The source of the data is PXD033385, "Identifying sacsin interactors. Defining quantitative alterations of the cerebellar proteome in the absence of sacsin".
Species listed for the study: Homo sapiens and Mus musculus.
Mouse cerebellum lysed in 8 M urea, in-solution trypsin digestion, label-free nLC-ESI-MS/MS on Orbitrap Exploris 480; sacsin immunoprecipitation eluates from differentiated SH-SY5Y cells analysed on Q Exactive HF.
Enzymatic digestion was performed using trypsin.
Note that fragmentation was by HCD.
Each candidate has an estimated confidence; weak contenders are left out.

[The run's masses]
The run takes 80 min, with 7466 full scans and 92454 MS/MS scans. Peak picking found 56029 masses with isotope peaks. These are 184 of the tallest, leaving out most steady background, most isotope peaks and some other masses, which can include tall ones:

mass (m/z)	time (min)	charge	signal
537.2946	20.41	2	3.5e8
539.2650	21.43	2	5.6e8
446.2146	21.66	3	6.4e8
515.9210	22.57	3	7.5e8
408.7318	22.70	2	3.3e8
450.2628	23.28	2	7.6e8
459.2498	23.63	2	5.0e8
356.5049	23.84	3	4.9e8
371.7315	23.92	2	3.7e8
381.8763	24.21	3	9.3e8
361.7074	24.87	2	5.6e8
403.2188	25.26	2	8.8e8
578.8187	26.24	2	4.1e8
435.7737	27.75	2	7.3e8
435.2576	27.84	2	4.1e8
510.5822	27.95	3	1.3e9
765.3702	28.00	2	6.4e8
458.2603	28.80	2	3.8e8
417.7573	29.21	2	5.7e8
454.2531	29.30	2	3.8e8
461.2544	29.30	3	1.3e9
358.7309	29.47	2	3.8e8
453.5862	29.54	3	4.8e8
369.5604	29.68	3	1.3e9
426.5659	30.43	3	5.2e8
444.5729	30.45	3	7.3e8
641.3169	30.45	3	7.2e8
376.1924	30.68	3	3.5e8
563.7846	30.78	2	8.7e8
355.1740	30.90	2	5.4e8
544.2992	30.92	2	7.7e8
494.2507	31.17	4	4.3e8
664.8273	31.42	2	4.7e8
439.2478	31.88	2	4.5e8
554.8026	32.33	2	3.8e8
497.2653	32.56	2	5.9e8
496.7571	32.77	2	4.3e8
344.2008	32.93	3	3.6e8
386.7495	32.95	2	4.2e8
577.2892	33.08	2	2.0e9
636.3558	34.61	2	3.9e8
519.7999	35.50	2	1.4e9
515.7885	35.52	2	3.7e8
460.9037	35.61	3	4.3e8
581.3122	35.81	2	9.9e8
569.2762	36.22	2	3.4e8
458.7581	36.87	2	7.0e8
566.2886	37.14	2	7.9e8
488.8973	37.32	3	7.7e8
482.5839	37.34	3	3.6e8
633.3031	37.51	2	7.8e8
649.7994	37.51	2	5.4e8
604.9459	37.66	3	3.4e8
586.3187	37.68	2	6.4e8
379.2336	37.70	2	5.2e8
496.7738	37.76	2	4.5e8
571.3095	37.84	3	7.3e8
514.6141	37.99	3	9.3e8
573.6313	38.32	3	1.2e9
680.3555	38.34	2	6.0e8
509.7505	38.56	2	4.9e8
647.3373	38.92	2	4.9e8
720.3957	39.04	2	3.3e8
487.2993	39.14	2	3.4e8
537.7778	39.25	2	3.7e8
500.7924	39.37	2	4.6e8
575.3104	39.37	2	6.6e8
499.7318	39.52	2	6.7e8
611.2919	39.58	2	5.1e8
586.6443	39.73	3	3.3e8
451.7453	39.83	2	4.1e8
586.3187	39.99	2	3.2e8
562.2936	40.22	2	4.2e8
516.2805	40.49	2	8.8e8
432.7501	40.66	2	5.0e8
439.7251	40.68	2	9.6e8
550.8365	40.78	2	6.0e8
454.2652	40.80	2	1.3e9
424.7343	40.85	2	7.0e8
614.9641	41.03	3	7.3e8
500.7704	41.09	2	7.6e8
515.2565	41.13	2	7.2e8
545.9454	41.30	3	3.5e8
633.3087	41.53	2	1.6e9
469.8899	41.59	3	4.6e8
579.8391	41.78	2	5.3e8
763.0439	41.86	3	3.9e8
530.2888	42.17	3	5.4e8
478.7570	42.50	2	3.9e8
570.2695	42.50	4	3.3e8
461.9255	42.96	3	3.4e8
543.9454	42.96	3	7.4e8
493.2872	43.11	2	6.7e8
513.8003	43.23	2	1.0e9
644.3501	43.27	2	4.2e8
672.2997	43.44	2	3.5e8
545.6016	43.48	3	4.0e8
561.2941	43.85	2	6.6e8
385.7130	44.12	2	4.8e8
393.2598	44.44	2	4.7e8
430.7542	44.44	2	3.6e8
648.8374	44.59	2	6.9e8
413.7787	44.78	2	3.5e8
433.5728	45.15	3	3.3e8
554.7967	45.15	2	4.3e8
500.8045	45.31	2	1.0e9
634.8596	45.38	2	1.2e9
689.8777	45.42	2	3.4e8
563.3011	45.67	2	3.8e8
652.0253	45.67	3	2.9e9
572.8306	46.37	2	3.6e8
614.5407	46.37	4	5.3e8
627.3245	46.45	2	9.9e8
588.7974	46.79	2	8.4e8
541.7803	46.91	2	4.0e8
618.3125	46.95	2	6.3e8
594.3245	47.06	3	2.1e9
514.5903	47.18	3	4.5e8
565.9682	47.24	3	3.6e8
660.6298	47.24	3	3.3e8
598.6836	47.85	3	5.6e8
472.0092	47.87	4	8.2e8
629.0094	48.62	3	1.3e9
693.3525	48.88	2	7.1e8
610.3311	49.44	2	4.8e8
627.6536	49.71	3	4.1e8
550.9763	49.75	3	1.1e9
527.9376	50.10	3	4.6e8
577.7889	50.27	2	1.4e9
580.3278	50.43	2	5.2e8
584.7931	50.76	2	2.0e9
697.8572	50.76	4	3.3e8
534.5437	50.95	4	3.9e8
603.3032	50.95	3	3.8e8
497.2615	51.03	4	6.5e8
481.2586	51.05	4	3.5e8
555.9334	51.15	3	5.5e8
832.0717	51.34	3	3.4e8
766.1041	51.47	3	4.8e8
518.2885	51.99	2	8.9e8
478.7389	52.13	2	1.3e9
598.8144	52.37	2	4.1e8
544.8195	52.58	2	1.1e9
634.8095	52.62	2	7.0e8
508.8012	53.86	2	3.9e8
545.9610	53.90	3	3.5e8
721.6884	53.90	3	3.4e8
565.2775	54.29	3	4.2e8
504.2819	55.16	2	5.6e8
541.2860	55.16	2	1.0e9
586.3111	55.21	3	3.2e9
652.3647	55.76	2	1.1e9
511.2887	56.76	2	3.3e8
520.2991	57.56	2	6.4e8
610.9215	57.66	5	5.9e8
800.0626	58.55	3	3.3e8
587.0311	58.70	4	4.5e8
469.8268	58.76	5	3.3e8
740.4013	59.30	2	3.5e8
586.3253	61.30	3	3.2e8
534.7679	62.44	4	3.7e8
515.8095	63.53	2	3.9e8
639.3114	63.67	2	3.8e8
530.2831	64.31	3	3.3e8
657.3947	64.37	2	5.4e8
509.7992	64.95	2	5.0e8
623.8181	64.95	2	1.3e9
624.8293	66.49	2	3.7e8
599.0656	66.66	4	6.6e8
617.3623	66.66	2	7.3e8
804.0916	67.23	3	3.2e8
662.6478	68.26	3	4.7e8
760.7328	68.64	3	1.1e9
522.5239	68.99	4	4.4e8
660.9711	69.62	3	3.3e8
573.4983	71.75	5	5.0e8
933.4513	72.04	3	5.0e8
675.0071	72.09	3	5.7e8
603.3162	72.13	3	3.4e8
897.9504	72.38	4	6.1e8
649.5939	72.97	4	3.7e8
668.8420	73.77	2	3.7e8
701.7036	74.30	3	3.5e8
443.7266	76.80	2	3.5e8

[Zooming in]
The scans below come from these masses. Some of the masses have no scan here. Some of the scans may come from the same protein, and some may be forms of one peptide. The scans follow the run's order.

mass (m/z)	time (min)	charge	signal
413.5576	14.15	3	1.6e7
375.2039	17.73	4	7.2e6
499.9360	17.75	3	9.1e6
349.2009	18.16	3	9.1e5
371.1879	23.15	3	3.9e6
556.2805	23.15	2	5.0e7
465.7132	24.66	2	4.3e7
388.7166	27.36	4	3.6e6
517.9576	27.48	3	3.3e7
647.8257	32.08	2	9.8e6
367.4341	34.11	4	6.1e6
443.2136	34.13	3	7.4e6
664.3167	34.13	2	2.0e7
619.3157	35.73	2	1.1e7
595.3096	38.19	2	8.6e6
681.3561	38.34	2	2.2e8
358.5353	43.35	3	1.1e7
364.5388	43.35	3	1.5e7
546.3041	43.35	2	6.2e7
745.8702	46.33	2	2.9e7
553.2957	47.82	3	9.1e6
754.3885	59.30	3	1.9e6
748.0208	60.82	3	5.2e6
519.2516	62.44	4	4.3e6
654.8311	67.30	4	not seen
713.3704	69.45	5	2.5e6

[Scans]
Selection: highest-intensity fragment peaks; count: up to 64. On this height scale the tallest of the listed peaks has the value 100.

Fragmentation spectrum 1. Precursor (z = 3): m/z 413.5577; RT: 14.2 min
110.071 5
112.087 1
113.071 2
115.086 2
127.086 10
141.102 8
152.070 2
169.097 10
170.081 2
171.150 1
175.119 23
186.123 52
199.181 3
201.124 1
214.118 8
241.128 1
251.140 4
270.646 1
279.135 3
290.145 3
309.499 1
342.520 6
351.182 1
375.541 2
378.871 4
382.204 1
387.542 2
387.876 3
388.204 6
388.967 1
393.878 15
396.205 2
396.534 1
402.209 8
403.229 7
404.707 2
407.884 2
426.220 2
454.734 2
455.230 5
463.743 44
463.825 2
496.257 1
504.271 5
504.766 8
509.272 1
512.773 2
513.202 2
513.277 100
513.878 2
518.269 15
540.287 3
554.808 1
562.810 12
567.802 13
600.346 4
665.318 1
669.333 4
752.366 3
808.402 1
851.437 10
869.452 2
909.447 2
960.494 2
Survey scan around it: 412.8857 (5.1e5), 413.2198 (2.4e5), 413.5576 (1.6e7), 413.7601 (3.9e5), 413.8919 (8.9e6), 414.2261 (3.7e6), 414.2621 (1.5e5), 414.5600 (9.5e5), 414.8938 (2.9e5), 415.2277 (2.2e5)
Peak annotations: y1 at 175.12, y2 at 290.15, y3 at 403.23, y4 at 540.29, y4^2 at 270.65, y5 at 669.33, y7^2 at 463.74, y7^3 at 309.50, y8^2 at 513.28, y8^3 at 342.52, y9^2 at 562.81, y9^3 at 375.54, b2 at 214.12, y6-NH3 at 808.40, y6-NH3^2 at 404.71, y7-NH3 at 909.45, y7-H2O^2 at 454.73, y7-NH3^2 at 455.23, y8-H2O^2 at 504.27, y8-NH3^2 at 504.77, a2 at 186.12, precursor-NH3^3 at 407.88, VT internal at 201.12, imm. H at 110.07, imm. R-NH3 at 112.09
Best candidate: NVVTREHLDR
Confidence: high, 99%
Source protein: S-adenosylhomocysteine hydrolase-like protein 1 (Ahcyl1, Q80SW1) (or a close relative)

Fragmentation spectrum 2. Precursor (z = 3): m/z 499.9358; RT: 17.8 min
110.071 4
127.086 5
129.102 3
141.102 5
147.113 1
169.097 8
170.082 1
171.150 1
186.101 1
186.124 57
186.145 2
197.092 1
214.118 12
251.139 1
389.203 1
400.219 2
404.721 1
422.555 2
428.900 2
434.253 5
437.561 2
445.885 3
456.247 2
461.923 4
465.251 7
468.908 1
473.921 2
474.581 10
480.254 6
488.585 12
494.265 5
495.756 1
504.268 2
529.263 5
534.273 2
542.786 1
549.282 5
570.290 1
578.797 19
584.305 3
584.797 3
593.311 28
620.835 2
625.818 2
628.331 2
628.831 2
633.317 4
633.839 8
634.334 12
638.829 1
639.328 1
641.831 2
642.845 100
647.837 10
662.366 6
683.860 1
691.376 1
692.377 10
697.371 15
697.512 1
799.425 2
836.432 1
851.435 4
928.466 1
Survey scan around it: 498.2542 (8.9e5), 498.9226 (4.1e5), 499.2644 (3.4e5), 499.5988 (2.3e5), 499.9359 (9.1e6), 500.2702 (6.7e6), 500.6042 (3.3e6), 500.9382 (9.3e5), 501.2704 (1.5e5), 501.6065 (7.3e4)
Against scan 1, this peptide measures about 259.13 Da heavier. Recurring here: scan 1's b2. Shifted by that mass, divided by the ion's charge: that scan's y1 to 434.25 (y3 here), y2 to 549.28 (y4 here), y3 to 662.37 (y5 here), y4 to 799.43 (y6 here), y4^2 to 400.22 (y6^2 here).
Peak annotations: y1 at 147.11, y3 at 434.25, y4 at 549.28, y5 at 662.37, y6 at 799.43, y6^2 at 400.22, y7 at 928.47, y8^2 at 542.79, y9^2 at 593.31, y10^2 at 642.85, y10^3 at 428.90, y11^2 at 692.38, y11^3 at 461.92, b2 at 214.12, b7 at 836.43, y1-H2O at 129.10, y8-NH3^2 at 534.27, y9-H2O^2 at 584.31, y9-NH3^2 at 584.80, y10-H2O^2 at 633.84, y10-NH3^2 at 634.33, y11-NH3^2 at 683.86, b2-NH3 at 197.09, a2 at 186.12, precursor-NH3^3 at 494.27, imm. H at 110.07
Best candidate: NVVTREHLDRMK
Confidence: high, 99%
Source protein: S-adenosylhomocysteine hydrolase-like protein 1 (Ahcyl1, Q80SW1) (or a close relative)

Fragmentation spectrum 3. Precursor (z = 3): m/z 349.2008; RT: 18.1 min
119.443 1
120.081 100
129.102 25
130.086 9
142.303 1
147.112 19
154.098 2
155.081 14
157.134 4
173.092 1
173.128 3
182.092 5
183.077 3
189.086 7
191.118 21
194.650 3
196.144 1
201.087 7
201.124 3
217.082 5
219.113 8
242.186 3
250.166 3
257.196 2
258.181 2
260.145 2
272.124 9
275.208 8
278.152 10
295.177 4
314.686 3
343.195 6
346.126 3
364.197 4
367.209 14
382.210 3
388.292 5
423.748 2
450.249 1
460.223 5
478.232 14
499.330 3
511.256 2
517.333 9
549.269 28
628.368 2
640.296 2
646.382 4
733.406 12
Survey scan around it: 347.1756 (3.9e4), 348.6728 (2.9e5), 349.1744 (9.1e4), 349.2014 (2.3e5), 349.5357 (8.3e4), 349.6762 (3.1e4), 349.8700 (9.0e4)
Peak annotations: y1 at 147.11, y2 at 275.21, y3 at 388.29, y3^2 at 194.65, y4 at 517.33, y5 at 646.38, y6 at 733.41, y6^2 at 367.21, y7^2 at 423.75, b8^2 at 450.25, y1-H2O at 129.10, y1-NH3 at 130.09, y2-H2O at 257.20, y2-NH3 at 258.18, y4-H2O at 499.33, y4-H2O^2 at 250.17, y5-H2O at 628.37, y5-H2O^2 at 314.69, b2-H2O at 182.09, b2-NH3 at 183.08, b3-H2O at 295.18, b4-H2O at 382.21, b5-H2O at 511.26, b6-H2O at 640.30, precursor-H2O^3 at 343.20, SEE internal at 346.13
Best candidate: QALSEEIKK
Confidence: high, 99%
Source protein: Guanylate kinase (Guk1, Q64520)

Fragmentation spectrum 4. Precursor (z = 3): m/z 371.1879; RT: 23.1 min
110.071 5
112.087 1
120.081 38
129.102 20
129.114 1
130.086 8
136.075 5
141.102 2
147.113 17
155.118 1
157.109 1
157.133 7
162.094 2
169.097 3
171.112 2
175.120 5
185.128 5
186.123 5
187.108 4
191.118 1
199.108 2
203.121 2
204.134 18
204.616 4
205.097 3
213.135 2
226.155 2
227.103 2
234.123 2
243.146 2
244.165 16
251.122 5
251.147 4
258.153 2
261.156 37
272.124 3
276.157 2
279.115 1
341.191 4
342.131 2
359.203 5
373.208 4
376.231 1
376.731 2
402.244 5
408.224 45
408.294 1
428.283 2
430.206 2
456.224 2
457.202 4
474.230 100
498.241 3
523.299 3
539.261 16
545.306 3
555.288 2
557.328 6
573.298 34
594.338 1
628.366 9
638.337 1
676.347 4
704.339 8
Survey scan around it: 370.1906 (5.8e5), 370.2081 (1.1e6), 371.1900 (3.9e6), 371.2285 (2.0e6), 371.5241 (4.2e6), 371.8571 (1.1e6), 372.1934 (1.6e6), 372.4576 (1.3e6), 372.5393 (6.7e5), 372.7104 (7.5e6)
Peak annotations: y1 at 147.11, y2 at 204.13, y3 at 261.16, y4 at 408.22, y4^2 at 204.62, y5 at 539.26, y6 at 638.34, b2 at 258.15, b3 at 359.20, b4 at 474.23, b5 at 573.30, b6 at 704.34, y1-H2O at 129.10, y1-NH3 at 130.09, y2-H2O at 186.12, y2-NH3 at 187.11, y3-H2O at 243.15, b3-H2O at 341.19, b4-H2O at 456.22, b4-NH3 at 457.20, b5-H2O at 555.29, a1 at 129.11, a5 at 545.31, a6 at 676.35, FG internal at 205.10, MF-CO internal at 251.12, MF internal at 279.12, imm. R-NH3 at 112.09, imm. F at 120.08
Best candidate: RTTDVMFGGK
Confidence: fairly high, 90%
Source protein: S-adenosylhomocysteine hydrolase-like protein 1 (Ahcyl1, Q80SW1)

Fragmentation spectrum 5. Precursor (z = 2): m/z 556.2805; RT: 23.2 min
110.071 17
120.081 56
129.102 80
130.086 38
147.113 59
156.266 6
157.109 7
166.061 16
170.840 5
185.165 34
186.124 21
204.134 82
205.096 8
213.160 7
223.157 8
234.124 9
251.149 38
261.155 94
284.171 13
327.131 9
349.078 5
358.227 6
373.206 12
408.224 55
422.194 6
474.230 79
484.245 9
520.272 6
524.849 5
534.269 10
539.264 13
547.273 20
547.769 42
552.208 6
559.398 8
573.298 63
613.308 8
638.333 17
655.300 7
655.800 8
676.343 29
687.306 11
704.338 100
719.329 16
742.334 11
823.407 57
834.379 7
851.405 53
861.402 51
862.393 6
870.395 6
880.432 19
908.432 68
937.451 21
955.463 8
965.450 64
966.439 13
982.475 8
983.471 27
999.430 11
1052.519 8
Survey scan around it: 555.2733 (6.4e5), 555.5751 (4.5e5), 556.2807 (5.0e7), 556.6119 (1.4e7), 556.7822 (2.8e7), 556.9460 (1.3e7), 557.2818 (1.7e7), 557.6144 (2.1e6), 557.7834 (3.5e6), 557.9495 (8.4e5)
The same neutral mass as scan 4, at another charge and at about the same time. Recurring here: scan 4's b5, b6, y1, y2, y3, y4, y5 and y6.
Peak annotations: y1 at 147.11, y2 at 204.13, y3 at 261.16, y4 at 408.22, y5 at 539.26, y6 at 638.33, y9 at 955.46, b4 at 474.23, b5 at 573.30, b6 at 704.34, b7 at 851.41, b8 at 908.43, b9 at 965.45, y1-H2O at 129.10, y1-NH3 at 130.09, y2-H2O at 186.12, y9-H2O at 937.45, b6-NH3 at 687.31, b7-NH3 at 834.38, a6 at 676.34, a7 at 823.41, a8 at 880.43, precursor-H2O^2 at 547.27, precursor-NH3^2 at 547.77, FG internal at 205.10, imm. F at 120.08
Best candidate: RTTDVMFGGK
Confidence: high, 99%
Source protein: S-adenosylhomocysteine hydrolase-like protein 1 (Ahcyl1, Q80SW1)

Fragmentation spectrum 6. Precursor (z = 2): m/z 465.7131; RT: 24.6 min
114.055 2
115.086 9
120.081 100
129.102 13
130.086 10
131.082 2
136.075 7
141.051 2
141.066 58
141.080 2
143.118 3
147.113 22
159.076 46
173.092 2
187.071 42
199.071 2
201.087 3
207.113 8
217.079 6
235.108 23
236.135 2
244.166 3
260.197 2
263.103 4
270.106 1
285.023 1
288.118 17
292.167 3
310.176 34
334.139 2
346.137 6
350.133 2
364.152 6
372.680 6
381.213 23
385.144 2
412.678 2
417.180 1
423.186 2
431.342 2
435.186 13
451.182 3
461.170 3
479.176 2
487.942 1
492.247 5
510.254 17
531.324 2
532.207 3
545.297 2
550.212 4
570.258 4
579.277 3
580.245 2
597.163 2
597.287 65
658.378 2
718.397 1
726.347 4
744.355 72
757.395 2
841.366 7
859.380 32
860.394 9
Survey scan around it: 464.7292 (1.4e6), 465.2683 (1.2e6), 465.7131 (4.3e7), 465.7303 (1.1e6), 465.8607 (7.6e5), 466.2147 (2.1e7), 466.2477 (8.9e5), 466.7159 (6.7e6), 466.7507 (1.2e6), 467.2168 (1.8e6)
Peak annotations: y1 at 147.11, y2 at 310.18, y3 at 381.21, y4 at 510.25, y5 at 597.29, y6 at 744.36, y6^2 at 372.68, y7 at 859.38, b2 at 187.07, b3 at 334.14, b5 at 550.21, y1-H2O at 129.10, y1-NH3 at 130.09, y2-H2O at 292.17, y4-H2O at 492.25, y5-H2O at 579.28, y6-H2O at 726.35, y7-H2O at 841.37, b5-H2O at 532.21, a2 at 159.08, EA-CO internal at 173.09, SE-H2O internal at 199.07, EA internal at 201.09, FS-CO internal at 207.11, SE internal at 217.08, FS internal at 235.11, DF internal at 263.10, SEA-H2O internal at 270.11, SEA internal at 288.12, FSE-H2O internal at 346.14, DFS internal at 350.13, FSE internal at 364.15, FSEA internal at 435.19, SEAY internal at 451.18, DFSE internal at 479.18, imm. F at 120.08, imm. Y at 136.08
Best candidate: ADFSEAYK
Confidence: high, 99%
Source protein: 2',3'-cyclic-nucleotide 3'-phosphodiesterase (Cnp, P16330)

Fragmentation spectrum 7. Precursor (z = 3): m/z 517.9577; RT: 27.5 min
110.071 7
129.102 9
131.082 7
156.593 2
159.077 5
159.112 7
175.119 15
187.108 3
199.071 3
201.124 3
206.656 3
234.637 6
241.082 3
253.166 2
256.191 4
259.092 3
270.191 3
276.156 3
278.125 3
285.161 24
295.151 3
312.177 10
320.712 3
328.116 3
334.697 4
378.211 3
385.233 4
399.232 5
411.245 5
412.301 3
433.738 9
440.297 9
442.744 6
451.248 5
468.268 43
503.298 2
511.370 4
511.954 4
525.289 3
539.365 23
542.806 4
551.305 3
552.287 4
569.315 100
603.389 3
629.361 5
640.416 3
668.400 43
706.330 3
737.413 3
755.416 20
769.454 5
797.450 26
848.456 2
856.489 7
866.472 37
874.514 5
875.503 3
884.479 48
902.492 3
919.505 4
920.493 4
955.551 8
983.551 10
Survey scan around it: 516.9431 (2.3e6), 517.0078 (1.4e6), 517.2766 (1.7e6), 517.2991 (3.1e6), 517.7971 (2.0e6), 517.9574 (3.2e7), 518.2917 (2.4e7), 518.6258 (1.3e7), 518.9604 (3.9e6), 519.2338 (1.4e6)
Peak annotations: y1 at 175.12, y2 at 312.18, y2^2 at 156.59, y3 at 411.25, y4 at 468.27, y4^2 at 234.64, y5 at 569.32, y5^2 at 285.16, y6^2 at 334.70, y7 at 755.42, y7^2 at 378.21, b2 at 270.19, b4 at 440.30, b5 at 539.37, b7 at 797.45, b7^2 at 399.23, b8 at 884.48, b8^2 at 442.74, b9 at 983.55, b10^2 at 542.81, y2-NH3 at 295.15, y5-H2O at 551.31, y5-NH3 at 552.29, y5-H2O^2 at 276.16, b2-NH3 at 253.17, b8-H2O at 866.47, b8-H2O^2 at 433.74, a4 at 412.30, a5 at 511.37, a7 at 769.45, a8 at 856.49, a9 at 955.55, precursor-H2O^3 at 511.95, TG-CO internal at 131.08, TG internal at 159.08, SV-CO internal at 159.11, SV internal at 187.11, VT internal at 201.12, EE-H2O internal at 241.08, EE internal at 259.09, imm. H at 110.07
Best candidate: IRGIVEESVTGVHR
Confidence: high, 99%
Source protein: S-adenosylhomocysteine hydrolase-like protein 1 (Ahcyl1, Q80SW1)

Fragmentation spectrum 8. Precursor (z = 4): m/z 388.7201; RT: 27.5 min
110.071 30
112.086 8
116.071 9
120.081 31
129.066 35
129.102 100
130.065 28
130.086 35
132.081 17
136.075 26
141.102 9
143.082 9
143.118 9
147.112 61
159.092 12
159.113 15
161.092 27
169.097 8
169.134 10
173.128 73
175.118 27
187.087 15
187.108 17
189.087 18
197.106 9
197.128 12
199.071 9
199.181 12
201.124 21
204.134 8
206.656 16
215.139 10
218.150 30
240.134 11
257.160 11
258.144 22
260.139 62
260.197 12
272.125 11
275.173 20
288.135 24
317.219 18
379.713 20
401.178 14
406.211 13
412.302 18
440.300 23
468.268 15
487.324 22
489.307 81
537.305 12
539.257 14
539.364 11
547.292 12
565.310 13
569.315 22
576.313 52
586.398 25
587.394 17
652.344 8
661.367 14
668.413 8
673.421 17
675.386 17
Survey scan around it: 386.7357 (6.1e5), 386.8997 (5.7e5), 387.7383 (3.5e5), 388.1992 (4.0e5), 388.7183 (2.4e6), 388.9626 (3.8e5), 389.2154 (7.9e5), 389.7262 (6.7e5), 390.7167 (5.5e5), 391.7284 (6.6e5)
Same neutral mass as scan 7, in a different charge state and at about the same time. The peaks in common include scan 7's b4, b5, y1, y4 and y5.
Peak annotations: y1 at 175.12, y4 at 468.27, y5 at 569.32, b4 at 440.30, b5 at 539.36, b6 at 668.41, a4 at 412.30, imm. H at 110.07, imm. R-NH3 at 112.09
Best candidate: IRGIVEESVTGVHR
Confidence: fairly high, 90%
Source protein: S-adenosylhomocysteine hydrolase-like protein 1 (Ahcyl1, Q80SW1)

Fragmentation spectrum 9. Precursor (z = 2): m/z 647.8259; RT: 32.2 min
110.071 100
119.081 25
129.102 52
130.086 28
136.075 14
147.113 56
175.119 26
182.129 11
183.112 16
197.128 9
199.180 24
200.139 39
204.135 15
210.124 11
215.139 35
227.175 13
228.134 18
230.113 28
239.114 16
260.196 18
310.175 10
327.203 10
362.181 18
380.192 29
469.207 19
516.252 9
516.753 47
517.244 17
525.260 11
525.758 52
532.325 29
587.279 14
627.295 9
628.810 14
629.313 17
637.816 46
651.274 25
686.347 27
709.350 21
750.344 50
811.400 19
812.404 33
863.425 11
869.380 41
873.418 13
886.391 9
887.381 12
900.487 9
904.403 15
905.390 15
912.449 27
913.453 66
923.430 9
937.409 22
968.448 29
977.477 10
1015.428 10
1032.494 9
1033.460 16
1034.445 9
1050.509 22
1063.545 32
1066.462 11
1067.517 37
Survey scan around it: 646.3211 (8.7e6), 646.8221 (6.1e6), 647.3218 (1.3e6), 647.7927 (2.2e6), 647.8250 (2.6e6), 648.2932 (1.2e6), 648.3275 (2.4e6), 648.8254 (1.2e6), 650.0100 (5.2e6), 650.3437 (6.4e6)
Peak annotations: y1 at 147.11, y2 at 204.14, y7 at 709.35, y8 at 869.38, y9 at 968.45, y10 at 1067.52, b2 at 228.13, b3 at 327.20, y1-H2O at 129.10, y1-NH3 at 130.09, y10-H2O^2 at 525.26, b2-H2O at 210.12, b3-NH3 at 310.18, a2 at 200.14, imm. Y at 136.08
Best candidate: QVVVC[Carbamidomethyl]GYGEVGK
Confidence: high, 99%
Source protein: S-adenosylhomocysteine hydrolase-like protein 1 (Ahcyl1, Q80SW1) (or a close relative)
Likely interfering peptide: EGMNIVEAM[Oxidation]ER, 2+, precursor 647.79. Ions: y1 at 175.12, y5 at 651.27, y6 at 750.34, y7 at 863.43, y8 at 977.48

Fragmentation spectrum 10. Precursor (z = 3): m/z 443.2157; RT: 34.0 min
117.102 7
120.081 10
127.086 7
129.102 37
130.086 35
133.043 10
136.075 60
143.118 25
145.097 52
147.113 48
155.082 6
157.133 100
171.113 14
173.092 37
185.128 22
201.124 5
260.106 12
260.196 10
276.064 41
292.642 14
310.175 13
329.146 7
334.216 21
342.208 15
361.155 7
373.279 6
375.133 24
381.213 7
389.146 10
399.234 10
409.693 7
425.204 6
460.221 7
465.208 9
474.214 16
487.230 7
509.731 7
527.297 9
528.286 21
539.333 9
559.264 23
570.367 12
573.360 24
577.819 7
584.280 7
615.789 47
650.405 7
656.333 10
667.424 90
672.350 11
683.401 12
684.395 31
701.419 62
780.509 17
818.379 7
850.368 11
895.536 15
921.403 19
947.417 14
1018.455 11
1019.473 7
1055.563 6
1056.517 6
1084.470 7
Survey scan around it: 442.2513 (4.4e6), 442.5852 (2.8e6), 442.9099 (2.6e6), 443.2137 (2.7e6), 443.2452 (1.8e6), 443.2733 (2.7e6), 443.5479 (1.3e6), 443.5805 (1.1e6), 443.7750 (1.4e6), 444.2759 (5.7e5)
Compared with scan 6, the neutral mass is about 397.21 Da heavier. Recurring here: that scan's y1, y2 and y3. Moved by the same mass: that scan's b2 to 584.28 (b6 here), b5 to 947.42 (b9 here).
Peak annotations: y1 at 147.11, y2 at 310.18, y3 at 381.21, y11^2 at 615.79, b2 at 155.08, b6 at 584.28, b6^2 at 292.64, b8 at 818.38, b8^2 at 409.69, b9 at 947.42, b9^2 at 474.21, b10 at 1018.46, b10^2 at 509.73, y1-H2O at 129.10, y1-NH3 at 130.09, b9-H2O^2 at 465.21, a2 at 127.09, imm. F at 120.08, imm. Y at 136.08
Best candidate: PGSRADFSEAYK
Confidence: high, 99%
Source protein: 2',3'-cyclic-nucleotide 3'-phosphodiesterase (Cnp, P16330)

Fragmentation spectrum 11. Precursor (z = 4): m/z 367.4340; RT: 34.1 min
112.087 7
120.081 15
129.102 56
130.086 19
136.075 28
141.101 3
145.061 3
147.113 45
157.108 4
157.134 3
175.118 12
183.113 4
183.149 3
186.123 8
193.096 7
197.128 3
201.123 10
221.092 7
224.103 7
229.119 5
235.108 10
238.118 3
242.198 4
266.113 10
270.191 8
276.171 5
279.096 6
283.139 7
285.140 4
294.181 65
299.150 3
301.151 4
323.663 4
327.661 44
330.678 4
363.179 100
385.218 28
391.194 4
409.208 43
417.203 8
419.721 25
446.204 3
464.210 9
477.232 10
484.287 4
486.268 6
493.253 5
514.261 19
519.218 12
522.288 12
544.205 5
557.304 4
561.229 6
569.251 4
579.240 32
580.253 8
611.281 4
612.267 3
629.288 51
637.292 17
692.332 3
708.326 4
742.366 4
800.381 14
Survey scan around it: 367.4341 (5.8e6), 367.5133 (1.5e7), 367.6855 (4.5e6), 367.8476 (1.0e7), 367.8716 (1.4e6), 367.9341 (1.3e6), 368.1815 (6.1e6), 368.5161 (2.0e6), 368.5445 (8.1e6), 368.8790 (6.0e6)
Peak annotations: y1 at 175.12, y4^2 at 299.15, y5^2 at 327.66, y6^2 at 363.18, y7^2 at 419.72, y8^2 at 477.23, b2 at 270.19, b3 at 385.22, b4 at 514.26, b5 at 629.29, b6 at 742.37, y1-H2O at 157.11, y3-NH3 at 417.20, y5-NH3 at 637.29, y6-NH3 at 708.33, b5-H2O at 611.28, b5-NH3 at 612.27, a2 at 242.20, a4 at 486.27, GY-CO internal at 193.10, LD-CO internal at 201.12, GY internal at 221.09, LD internal at 229.12, imm. R-NH3 at 112.09, imm. Y at 136.08
Best candidate: RLDEDLAGYCRR
Confidence: high, 99%
Source protein: 2',3'-cyclic-nucleotide 3'-phosphodiesterase (Cnp, P16330)

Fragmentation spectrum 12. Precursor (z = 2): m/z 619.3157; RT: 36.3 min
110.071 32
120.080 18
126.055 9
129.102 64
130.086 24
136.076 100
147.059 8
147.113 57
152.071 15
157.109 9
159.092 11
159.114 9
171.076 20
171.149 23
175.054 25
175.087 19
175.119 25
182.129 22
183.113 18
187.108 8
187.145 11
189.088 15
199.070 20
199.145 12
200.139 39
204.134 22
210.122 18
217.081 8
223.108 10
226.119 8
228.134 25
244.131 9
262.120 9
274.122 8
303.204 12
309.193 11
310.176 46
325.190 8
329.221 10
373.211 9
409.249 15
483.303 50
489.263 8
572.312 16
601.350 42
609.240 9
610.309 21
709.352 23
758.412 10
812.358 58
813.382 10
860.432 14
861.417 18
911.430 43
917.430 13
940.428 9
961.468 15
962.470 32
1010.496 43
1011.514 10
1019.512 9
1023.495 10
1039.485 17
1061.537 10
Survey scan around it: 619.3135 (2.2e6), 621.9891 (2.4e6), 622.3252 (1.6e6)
Compared with scan 9, this peptide measures about 57.02 Da lighter. Recurring here: that scan's b2, y1, y2 and y7. Shifted by that mass: scan 9's y8 to 812.36, y9 to 911.43, y10 to 1010.50.
Peak annotations: y1 at 147.11, y2 at 204.13, y3 at 303.20, y5 at 489.26, y7 at 709.35, y8 at 812.36, y9 at 911.43, y10 at 1010.50, b2 at 228.13, y1-H2O at 129.10, y1-NH3 at 130.09, y2-NH3 at 187.11, b2-H2O at 210.12, b3-H2O at 309.19, b3-NH3 at 310.18, b4-NH3 at 409.25, a2 at 200.14, precursor-H2O^2 at 610.31, VV-CO internal at 171.15, VV internal at 199.15, imm. Y at 136.08
Best candidate: QVVVCGYGEVGK
Confidence: high, 99%
Source protein: S-adenosylhomocysteine hydrolase-like protein 1 (Ahcyl1, Q80SW1) (or a close relative)

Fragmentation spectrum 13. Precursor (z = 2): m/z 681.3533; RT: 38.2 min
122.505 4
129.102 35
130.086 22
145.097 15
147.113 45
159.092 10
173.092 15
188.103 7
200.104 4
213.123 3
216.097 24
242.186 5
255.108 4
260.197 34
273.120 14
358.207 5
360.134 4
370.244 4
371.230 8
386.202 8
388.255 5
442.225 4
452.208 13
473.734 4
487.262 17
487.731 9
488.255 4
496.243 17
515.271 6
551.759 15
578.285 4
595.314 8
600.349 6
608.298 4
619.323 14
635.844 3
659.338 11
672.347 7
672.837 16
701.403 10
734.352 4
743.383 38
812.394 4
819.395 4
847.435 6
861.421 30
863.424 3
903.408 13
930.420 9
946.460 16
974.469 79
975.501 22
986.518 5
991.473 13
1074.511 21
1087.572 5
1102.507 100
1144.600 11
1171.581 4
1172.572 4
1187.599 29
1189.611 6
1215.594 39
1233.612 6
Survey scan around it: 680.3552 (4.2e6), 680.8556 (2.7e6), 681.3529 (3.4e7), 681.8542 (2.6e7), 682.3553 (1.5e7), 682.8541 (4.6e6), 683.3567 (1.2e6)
Peak annotations: y1 at 147.11, y2 at 260.20, y3 at 388.26, y5 at 619.32, y6 at 734.35, y7 at 847.44, y9 at 1189.61, y9^2 at 595.31, b2 at 173.09, b4 at 515.27, b6 at 743.38, b7 at 903.41, b7^2 at 452.21, b8^2 at 487.73, b9 at 1102.51, b9^2 at 551.76, b10 at 1215.59, b10^2 at 608.30, y1-H2O at 129.10, y1-NH3 at 130.09, y2-H2O at 242.19, y3-H2O at 370.24, y3-NH3 at 371.23, y8-NH3 at 986.52, y9-NH3 at 1172.57, a2 at 145.10, a9 at 1074.51, a10 at 1187.60, precursor-H2O^2 at 672.35, precursor-NH3^2 at 672.84, AQ internal at 200.10, C[Carbamidomethyl]AQ internal at 360.13, imm. W at 159.09
Best candidate: TAWRLDC[Carbamidomethyl]AQLK
Confidence: high, 99%
Source protein: 2',3'-cyclic-nucleotide 3'-phosphodiesterase (Cnp, P16330)
Likely interfering peptide: NTGIIC[Carbamidomethyl]TIGPASR, 2+, precursor 680.36. Ions: b2 at 216.10, b3 at 273.12, b4 at 386.20, y5 at 487.26, y6 at 600.35, y8 at 861.42

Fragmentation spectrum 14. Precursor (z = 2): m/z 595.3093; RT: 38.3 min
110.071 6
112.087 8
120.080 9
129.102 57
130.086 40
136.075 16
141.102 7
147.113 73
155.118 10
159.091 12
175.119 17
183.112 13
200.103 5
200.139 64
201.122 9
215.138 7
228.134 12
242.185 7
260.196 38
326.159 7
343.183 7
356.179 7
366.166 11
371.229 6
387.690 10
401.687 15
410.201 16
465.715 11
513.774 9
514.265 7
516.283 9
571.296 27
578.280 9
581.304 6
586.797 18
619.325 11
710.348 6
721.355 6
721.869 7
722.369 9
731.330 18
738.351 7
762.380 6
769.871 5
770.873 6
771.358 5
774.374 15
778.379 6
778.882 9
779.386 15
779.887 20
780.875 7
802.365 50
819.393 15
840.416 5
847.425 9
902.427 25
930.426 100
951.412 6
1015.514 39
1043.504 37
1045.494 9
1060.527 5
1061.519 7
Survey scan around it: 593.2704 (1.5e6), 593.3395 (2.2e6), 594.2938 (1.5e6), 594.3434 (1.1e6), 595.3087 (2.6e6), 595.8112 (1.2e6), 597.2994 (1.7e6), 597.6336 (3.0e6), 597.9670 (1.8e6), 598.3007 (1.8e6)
Against scan 13, this peptide measures about 172.09 Da lighter. Shared peaks include that scan's y1, y2, y5 and y7. Moved by the same mass, divided by the ion's charge: that scan's b4 to 343.18 (b2 here), b6 to 571.30 (b4 here), b7 to 731.33 (b5 here), b7^2 to 366.17 (b5^2 here), b8^2 to 401.69 (b6^2 here).
Peak annotations: y1 at 147.11, y2 at 260.20, y5 at 619.33, y7 at 847.43, b2 at 343.18, b4 at 571.30, b5 at 731.33, b5^2 at 366.17, b6 at 802.37, b6^2 at 401.69, b7 at 930.43, b7^2 at 465.72, b8 at 1043.50, y1-H2O at 129.10, y1-NH3 at 130.09, y2-H2O at 242.19, y3-NH3 at 371.23, b2-NH3 at 326.16, a6 at 774.37, a7 at 902.43, a8 at 1015.51, precursor-NH3^2 at 586.80, AQ internal at 200.10, imm. R-NH3 at 112.09, imm. W at 159.09
Best candidate: WRLDC[Carbamidomethyl]AQLK
Confidence: high, 99%
Source protein: 2',3'-cyclic-nucleotide 3'-phosphodiesterase (Cnp, P16330)

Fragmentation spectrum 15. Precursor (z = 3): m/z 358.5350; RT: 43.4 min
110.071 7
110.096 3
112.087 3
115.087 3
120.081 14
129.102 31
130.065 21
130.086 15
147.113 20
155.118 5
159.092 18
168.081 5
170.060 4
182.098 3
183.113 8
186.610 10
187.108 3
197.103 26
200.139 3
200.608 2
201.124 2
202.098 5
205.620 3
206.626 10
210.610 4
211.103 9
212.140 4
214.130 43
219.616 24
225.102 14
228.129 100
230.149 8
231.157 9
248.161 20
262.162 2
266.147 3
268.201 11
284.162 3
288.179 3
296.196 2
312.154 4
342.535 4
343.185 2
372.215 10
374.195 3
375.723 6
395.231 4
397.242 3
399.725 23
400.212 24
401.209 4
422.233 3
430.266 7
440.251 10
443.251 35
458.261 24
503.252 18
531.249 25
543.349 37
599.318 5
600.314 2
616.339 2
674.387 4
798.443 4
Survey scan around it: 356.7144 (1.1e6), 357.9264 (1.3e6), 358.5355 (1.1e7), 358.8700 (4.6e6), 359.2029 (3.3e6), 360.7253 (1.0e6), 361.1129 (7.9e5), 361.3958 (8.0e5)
Peak annotations: y1 at 147.11, y2 at 248.16, y4 at 430.27, y5 at 543.35, y6 at 674.39, b2 at 214.13, b3 at 400.21, b3^2 at 200.61, b4 at 531.25, y1-H2O at 129.10, y1-NH3 at 130.09, y2-H2O at 230.15, b2-NH3 at 197.10, a3 at 372.22, a4 at 503.25, S[Dehydrated]LT internal at 284.16, LS[Dehydrated]L internal at 296.20, LS[Dehydrated]LT internal at 397.24, imm. R-NH3 at 112.09, imm. W at 159.09
Best candidate: GRWMLS[Dehydrated]LTK
Confidence: low, 50%
Lower-ranked matches: GRWMLSLT[Dehydrated]K, low, 40%
Too few site-determining ions to place the modification firmly.
Source protein: 2',3'-cyclic-nucleotide 3'-phosphodiesterase (Cnp, P16330)

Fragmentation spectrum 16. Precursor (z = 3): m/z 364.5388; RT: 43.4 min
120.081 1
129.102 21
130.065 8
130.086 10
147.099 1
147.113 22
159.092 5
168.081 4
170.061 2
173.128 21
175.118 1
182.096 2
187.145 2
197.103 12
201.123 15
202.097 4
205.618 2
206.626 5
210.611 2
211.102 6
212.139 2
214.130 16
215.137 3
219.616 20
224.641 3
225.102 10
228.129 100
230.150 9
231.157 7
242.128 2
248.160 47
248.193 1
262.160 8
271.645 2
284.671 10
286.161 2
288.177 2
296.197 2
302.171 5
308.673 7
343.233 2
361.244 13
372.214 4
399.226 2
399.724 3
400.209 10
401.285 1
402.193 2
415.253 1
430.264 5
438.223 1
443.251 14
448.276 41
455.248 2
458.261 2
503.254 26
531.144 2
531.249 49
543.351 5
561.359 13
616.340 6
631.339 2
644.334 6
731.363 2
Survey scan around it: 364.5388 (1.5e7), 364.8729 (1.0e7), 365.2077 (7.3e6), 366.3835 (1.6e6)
Peak annotations: y1 at 147.11, y2 at 248.16, y3 at 361.24, y4 at 448.28, y4^2 at 224.64, y5 at 561.36, b2 at 214.13, b3 at 400.21, b4 at 531.25, b5 at 644.33, b6 at 731.36, y1-H2O at 129.10, y1-NH3 at 130.09, y2-H2O at 230.15, y3-H2O at 343.23, y4-H2O at 430.26, y5-H2O at 543.35, b2-NH3 at 197.10, a3 at 372.21, a4 at 503.25, a5 at 616.34, LS-CO internal at 173.13, LT-CO internal at 187.15, LS internal at 201.12, LT internal at 215.14, SLT internal at 302.17, LSLT internal at 415.25, imm. W at 159.09
Best candidate: GRWMLSLTK
Confidence: high, 99%
Source protein: 2',3'-cyclic-nucleotide 3'-phosphodiesterase (Cnp, P16330)

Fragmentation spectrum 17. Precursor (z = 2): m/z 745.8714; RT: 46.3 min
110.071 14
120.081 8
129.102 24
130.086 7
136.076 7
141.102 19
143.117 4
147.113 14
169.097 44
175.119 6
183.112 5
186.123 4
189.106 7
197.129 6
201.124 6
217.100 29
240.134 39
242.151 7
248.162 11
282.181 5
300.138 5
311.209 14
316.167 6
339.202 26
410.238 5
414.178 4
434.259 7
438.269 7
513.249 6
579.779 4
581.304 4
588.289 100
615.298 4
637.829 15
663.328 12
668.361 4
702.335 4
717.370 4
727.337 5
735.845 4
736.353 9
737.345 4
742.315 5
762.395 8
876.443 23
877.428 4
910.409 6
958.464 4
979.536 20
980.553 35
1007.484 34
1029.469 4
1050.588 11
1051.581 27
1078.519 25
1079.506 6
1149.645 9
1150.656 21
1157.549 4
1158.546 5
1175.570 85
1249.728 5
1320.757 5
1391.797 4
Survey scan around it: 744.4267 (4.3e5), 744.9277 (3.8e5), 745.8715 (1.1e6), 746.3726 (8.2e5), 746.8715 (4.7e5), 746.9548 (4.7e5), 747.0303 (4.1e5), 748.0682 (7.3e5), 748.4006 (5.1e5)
Peak annotations: y1 at 147.11, y2 at 248.16, y4 at 434.26, y6 at 663.33, y7 at 762.40, y8 at 876.44, y9 at 1007.48, y10 at 1078.52, y11 at 1175.57, y11^2 at 588.29, y12^2 at 637.83, b2 at 217.10, b3 at 316.17, b6 at 615.30, y1-H2O at 129.10, y1-NH3 at 130.09, y11-H2O at 1157.55, y11-NH3 at 1158.55, y11-NH3^2 at 579.78, a2 at 189.11, precursor-NH3^2 at 737.35, PA-CO internal at 141.10, PA internal at 169.10, VT-H2O internal at 183.11, VP internal at 197.13, VT internal at 201.12, CVP internal at 300.14, PAMN internal at 414.18, PAMNV internal at 513.25
Best candidate: LCVPAMNVNDSVTK
Confidence: high, 99%
Source protein: S-adenosylhomocysteine hydrolase-like protein 1 (Ahcyl1, Q80SW1) (or a close relative)

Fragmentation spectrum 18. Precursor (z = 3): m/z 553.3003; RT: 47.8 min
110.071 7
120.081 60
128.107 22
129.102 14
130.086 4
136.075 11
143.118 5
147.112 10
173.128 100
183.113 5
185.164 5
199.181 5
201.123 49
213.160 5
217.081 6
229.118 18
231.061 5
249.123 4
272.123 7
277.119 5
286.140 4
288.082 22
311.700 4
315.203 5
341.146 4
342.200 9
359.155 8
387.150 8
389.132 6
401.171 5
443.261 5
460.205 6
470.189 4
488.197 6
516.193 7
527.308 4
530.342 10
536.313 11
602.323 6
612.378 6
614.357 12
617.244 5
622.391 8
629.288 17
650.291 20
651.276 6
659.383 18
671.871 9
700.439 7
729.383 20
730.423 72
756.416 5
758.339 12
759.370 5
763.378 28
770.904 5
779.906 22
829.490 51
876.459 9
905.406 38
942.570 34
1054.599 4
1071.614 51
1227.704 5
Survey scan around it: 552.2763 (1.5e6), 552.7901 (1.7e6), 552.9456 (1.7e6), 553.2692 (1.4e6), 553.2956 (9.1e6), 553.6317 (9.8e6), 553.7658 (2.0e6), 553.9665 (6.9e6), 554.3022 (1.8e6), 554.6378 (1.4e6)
Peak annotations: y1 at 147.11, y4 at 530.34, y5 at 659.38, y6 at 730.42, y7 at 829.49, y8 at 942.57, y9 at 1071.61, y9^2 at 536.31, y11 at 1227.70, y11^2 at 614.36, y12^2 at 671.87, y13^2 at 729.38, y14^2 at 779.91, b2 at 201.12, b5 at 488.20, y1-H2O at 129.10, y1-NH3 at 130.09, y9-NH3 at 1054.60, y9-H2O^2 at 527.31, y14-H2O^2 at 770.90, b2-H2O at 183.11, b5-H2O at 470.19, a2 at 173.13, a5 at 460.21, LV-CO internal at 185.16, LV internal at 213.16, TD internal at 217.08, VE internal at 229.12, DD internal at 231.06, DGV internal at 272.12, GVE internal at 286.14, DDG internal at 288.08, VEL internal at 342.20, DDGV internal at 387.15, TDDG internal at 389.13
Best candidate: VTDDGVELVAENLRK
Confidence: fairly high, 90%
Source protein: F-box/LRR-repeat protein 16 (Fbxl16, A2RT62)

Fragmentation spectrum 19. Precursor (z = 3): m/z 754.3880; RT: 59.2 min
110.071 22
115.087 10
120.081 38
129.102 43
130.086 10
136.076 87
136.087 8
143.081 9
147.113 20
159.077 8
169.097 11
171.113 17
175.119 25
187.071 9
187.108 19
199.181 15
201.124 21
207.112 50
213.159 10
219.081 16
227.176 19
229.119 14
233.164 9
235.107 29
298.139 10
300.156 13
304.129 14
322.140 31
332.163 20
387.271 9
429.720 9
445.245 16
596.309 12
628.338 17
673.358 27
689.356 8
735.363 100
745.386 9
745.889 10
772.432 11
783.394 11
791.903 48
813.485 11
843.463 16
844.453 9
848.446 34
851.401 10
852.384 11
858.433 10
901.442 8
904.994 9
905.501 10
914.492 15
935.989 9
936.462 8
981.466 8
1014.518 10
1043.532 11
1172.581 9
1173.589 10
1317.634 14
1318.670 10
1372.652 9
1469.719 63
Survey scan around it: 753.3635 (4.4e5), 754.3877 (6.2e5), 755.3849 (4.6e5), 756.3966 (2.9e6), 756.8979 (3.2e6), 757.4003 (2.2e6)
Peak annotations: y1 at 147.11, y6 at 673.36, y7 at 772.43, y8 at 843.46, y9 at 914.49, y10 at 1043.53, y11 at 1172.58, y13 at 1372.65, y14 at 1469.72, y14^2 at 735.36, y15^2 at 791.90, y16^2 at 848.45, y17^2 at 904.99, b2 at 235.11, b3 at 322.14, y1-H2O at 129.10, y1-NH3 at 130.09, y5-NH3^2 at 300.16, y15-NH3^2 at 783.39, b3-H2O at 304.13, a2 at 207.11, AA-CO internal at 115.09, AA internal at 143.08, GT internal at 159.08, PA internal at 169.10, AV internal at 171.11, IL-CO internal at 199.18, SM internal at 219.08, IL internal at 227.18, PAE internal at 298.14, SMI internal at 332.16, SMIL internal at 445.25, imm. Y at 136.08, y17^2 13C at 905.50, y11 13C at 1173.59
Best candidate: AYSMILLPAEEEAAVGTRPDK
Confidence: high, 99%
Source protein: Capping protein, Arp2/3 and myosin-I linker protein 2 (Carmil2, Q3V3V9)

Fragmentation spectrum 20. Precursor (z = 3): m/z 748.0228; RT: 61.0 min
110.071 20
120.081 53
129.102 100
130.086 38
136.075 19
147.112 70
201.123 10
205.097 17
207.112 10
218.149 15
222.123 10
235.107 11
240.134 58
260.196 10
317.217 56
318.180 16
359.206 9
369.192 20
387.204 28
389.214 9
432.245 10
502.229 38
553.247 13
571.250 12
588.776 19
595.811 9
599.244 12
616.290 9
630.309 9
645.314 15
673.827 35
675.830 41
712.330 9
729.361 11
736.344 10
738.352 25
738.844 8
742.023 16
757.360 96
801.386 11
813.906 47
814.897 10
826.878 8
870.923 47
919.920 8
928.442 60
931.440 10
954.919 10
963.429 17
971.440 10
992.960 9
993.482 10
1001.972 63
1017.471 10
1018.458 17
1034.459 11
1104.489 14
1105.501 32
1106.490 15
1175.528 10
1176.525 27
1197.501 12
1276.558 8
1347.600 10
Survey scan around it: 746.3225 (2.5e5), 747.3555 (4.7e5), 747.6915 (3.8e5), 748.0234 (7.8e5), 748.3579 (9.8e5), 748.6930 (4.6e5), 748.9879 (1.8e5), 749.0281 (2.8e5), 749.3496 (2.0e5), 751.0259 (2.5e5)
Peak annotations: y1 at 147.11, y2 at 260.20, y3 at 317.22, y4 at 432.25, y10^2 at 595.81, y11^2 at 675.83, y12^2 at 757.36, y13^2 at 813.91, y14^2 at 870.92, y15^2 at 928.44, y16^2 at 1001.97, b2 at 240.13, b3 at 387.20, b4 at 502.23, b6 at 729.36, b15^2 at 963.43, y1-H2O at 129.10, y1-NH3 at 130.09, y15-NH3^2 at 919.92, y16-H2O^2 at 992.96, b2-H2O at 222.12, b3-H2O at 369.19, b5-NH3 at 599.24, b6-NH3 at 712.33, b15-NH3^2 at 954.92, a3 at 359.21, precursor-H2O^3 at 742.02, SI internal at 201.12, imm. F at 120.08, imm. Y at 136.08
Best candidate: [Gln->pyro-Glu]-QKFDNLYC[Carbamidomethyl]C[Carbamidomethyl]RESILDGLK
Confidence: high, 99%
Source protein: S-adenosylhomocysteine hydrolase-like protein 1 (Ahcyl1, Q80SW1) (or a close relative)

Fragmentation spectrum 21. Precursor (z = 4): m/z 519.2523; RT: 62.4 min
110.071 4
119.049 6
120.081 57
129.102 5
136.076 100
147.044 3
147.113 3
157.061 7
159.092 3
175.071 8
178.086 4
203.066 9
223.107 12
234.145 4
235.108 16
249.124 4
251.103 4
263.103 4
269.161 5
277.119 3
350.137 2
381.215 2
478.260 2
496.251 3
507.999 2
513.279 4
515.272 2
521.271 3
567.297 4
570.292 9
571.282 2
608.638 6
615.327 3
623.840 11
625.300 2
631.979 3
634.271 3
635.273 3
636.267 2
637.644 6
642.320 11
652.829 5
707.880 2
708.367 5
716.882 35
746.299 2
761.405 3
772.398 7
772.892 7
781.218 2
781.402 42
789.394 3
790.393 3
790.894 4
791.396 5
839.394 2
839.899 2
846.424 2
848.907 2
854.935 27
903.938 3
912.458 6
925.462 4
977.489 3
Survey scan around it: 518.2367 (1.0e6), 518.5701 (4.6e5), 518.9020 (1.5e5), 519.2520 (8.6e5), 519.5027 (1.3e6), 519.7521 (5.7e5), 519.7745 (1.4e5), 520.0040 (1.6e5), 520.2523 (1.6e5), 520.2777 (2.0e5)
Peak annotations: y1 at 147.11, y2 at 234.15, y6 at 761.41, y6^2 at 381.22, y8 at 977.49, y9^2 at 567.30, y10^2 at 623.84, y11^2 at 716.88, y11^3 at 478.26, y12^2 at 781.40, y12^3 at 521.27, y13^2 at 854.94, y13^3 at 570.29, y14^2 at 912.46, y14^3 at 608.64, y15^3 at 637.64, b2 at 251.10, b13^3 at 571.28, y1-H2O at 129.10, y10-NH3^2 at 615.33, y11-H2O^2 at 707.88, y11-NH3^2 at 708.37, y12-H2O^2 at 772.40, y12-NH3^2 at 772.89, y13-NH3^2 at 846.42, y14-NH3^2 at 903.94, a2 at 223.11, SD-CO internal at 175.07, SD internal at 203.07, DF-CO internal at 235.11, FE-CO internal at 249.12, DF internal at 263.10, FE internal at 277.12, SDF internal at 350.14, imm. F at 120.08, imm. Y at 136.08, imm. W at 159.09
Best candidate: YSDFEWLRSELERESK
Confidence: high, 99%
Source protein: Sorting nexin-3 (SNX3, O60493, Homo sapiens)
Likely interfering peptide: QRIDEFESMM[Oxidation]HL, 3+, precursor 517.90. Ions: y2 at 269.16, b4 at 513.28, y5 at 634.27, b5 at 642.32, b6 at 789.39

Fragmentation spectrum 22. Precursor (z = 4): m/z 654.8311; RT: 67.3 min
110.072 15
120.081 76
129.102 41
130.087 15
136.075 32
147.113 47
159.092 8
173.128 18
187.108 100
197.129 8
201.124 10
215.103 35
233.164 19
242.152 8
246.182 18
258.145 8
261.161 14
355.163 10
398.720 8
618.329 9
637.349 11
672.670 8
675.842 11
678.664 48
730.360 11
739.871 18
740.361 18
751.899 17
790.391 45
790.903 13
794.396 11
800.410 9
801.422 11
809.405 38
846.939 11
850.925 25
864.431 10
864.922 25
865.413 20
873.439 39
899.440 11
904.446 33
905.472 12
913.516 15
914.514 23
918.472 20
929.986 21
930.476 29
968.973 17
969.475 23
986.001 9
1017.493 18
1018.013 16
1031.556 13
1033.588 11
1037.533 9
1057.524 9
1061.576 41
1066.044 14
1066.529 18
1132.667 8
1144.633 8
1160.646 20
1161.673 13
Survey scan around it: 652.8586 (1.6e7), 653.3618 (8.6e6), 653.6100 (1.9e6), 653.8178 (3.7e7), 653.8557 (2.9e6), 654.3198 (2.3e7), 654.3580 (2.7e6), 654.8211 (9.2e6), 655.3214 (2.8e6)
Peak annotations: y1 at 147.11, y6 at 790.39, y7 at 918.47, y8 at 1031.56, y9 at 1144.63, y10^2 at 637.35, y12^2 at 751.90, y13^2 at 809.41, y14^2 at 873.44, y15^2 at 929.99, y17^2 at 1037.53, y18^2 at 1066.04, y21^3 at 801.42, b2 at 215.10, y1-H2O at 129.10, y1-NH3 at 130.09, y13-H2O^2 at 800.41, y14-H2O^2 at 864.43, y14-NH3^2 at 864.92, y18-NH3^2 at 1057.52, b4-H2O at 355.16, b8-H2O at 740.36, a2 at 187.11, a3 at 258.15, SL-CO internal at 173.13, SL internal at 201.12, QL internal at 242.15
Best candidate: DVASLGSQLQDTQELLQEETRQK
Confidence: high, 99%
Source protein: Myosin-11 (Myh11, O08638)

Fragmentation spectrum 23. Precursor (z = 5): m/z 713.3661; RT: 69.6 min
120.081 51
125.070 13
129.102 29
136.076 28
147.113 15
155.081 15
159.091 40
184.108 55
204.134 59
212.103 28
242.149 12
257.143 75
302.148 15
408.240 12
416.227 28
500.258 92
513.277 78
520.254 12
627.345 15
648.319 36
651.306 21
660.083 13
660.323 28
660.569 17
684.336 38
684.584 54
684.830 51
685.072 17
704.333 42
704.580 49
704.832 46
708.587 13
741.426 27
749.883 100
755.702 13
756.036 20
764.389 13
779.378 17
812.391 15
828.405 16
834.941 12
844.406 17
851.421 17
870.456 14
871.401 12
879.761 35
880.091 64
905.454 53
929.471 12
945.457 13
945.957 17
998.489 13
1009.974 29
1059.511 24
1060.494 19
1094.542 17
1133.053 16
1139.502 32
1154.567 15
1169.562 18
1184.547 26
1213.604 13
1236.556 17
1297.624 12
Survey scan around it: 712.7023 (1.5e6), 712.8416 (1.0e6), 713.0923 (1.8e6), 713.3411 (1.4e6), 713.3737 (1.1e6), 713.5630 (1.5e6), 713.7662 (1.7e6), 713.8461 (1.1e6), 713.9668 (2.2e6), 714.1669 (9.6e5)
Peak annotations: y4 at 416.23, y5 at 513.28, y5^2 at 257.14, y12 at 1154.57, y18^2 at 905.45, y19^2 at 998.49, b7 at 627.35, b12 at 1213.60, y3-NH3 at 302.15, y11-H2O^2 at 520.25, b2-H2O at 155.08, b3-H2O at 212.10, imm. W at 159.09
Best candidate: TAGAQVVLTDQELQLWPSDLDKPSASEGLPPGSR
Confidence: low, 60%
Lower-ranked matches: something unlisted, low, 40%
Source protein: 2',3'-cyclic-nucleotide 3'-phosphodiesterase (Cnp, P16330), if the peptide is right
Likely interfering peptide: VSVVEPGNFIAATSLYSPER, 3+, precursor 712.70. Ions: y5 at 651.31, y6 at 764.39, y7 at 851.42, b9 at 929.47, y10 at 1094.54

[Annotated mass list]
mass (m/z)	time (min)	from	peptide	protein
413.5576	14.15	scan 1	NVVTREHLDR	Ahcyl1 (or a close relative)
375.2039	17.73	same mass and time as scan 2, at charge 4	NVVTREHLDRMK	Ahcyl1 (or a close relative)
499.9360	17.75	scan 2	NVVTREHLDRMK	Ahcyl1 (or a close relative)
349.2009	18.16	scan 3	QALSEEIKK	Guk1
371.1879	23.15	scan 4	RTTDVMFGGK	Ahcyl1
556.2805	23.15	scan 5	RTTDVMFGGK	Ahcyl1
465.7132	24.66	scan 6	ADFSEAYK	Cnp
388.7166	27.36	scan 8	IRGIVEESVTGVHR	Ahcyl1
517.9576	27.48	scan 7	IRGIVEESVTGVHR	Ahcyl1
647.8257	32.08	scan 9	QVVVC[Carbamidomethyl]GYGEVGK	Ahcyl1 (or a close relative)
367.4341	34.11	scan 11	RLDEDLAGYCRR	Cnp
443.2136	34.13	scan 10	PGSRADFSEAYK	Cnp
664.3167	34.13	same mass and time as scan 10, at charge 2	PGSRADFSEAYK	Cnp
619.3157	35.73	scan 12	QVVVCGYGEVGK	Ahcyl1 (or a close relative)
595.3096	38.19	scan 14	WRLDC[Carbamidomethyl]AQLK	Cnp
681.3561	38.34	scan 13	TAWRLDC[Carbamidomethyl]AQLK	Cnp
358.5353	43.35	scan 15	GRWMLS[Dehydrated]LTK (site uncertain)	Cnp
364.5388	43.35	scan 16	GRWMLSLTK	Cnp
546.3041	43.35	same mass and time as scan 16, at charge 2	GRWMLSLTK	Cnp
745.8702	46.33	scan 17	LCVPAMNVNDSVTK	Ahcyl1 (or a close relative)
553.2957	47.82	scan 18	VTDDGVELVAENLRK	Fbxl16
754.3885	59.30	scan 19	AYSMILLPAEEEAAVGTRPDK	Carmil2
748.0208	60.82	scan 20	[Gln->pyro-Glu]-QKFDNLYC[Carbamidomethyl]C[Carbamidomethyl]RESILDGLK	Ahcyl1 (or a close relative)
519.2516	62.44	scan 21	YSDFEWLRSELERESK	SNX3
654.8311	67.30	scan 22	DVASLGSQLQDTQELLQEETRQK	Myh11
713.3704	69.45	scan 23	TAGAQVVLTDQELQLWPSDLDKPSASEGLPPGSR (uncertain)	Cnp, if the peptide is right

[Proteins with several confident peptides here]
- Scans 1, 2, 4, 5, 7, 8, 9, 12, 17 and 20: 7 peptides of S-adenosylhomocysteine hydrolase-like protein 1 (Ahcyl1, Q80SW1). These scans cover residues 248-261, 271-324 and 378-389 of its 530 residues. 5 of the peptides could also come from a close relative.
- Scans 6, 10, 11, 13, 14, 15 and 16: 6 peptides of 2',3'-cyclic-nucleotide 3'-phosphodiesterase (Cnp, P16330). These scans cover residues 90-113, 151-161 and 377-385 of its 420 residues. Scan 23 may belong here too.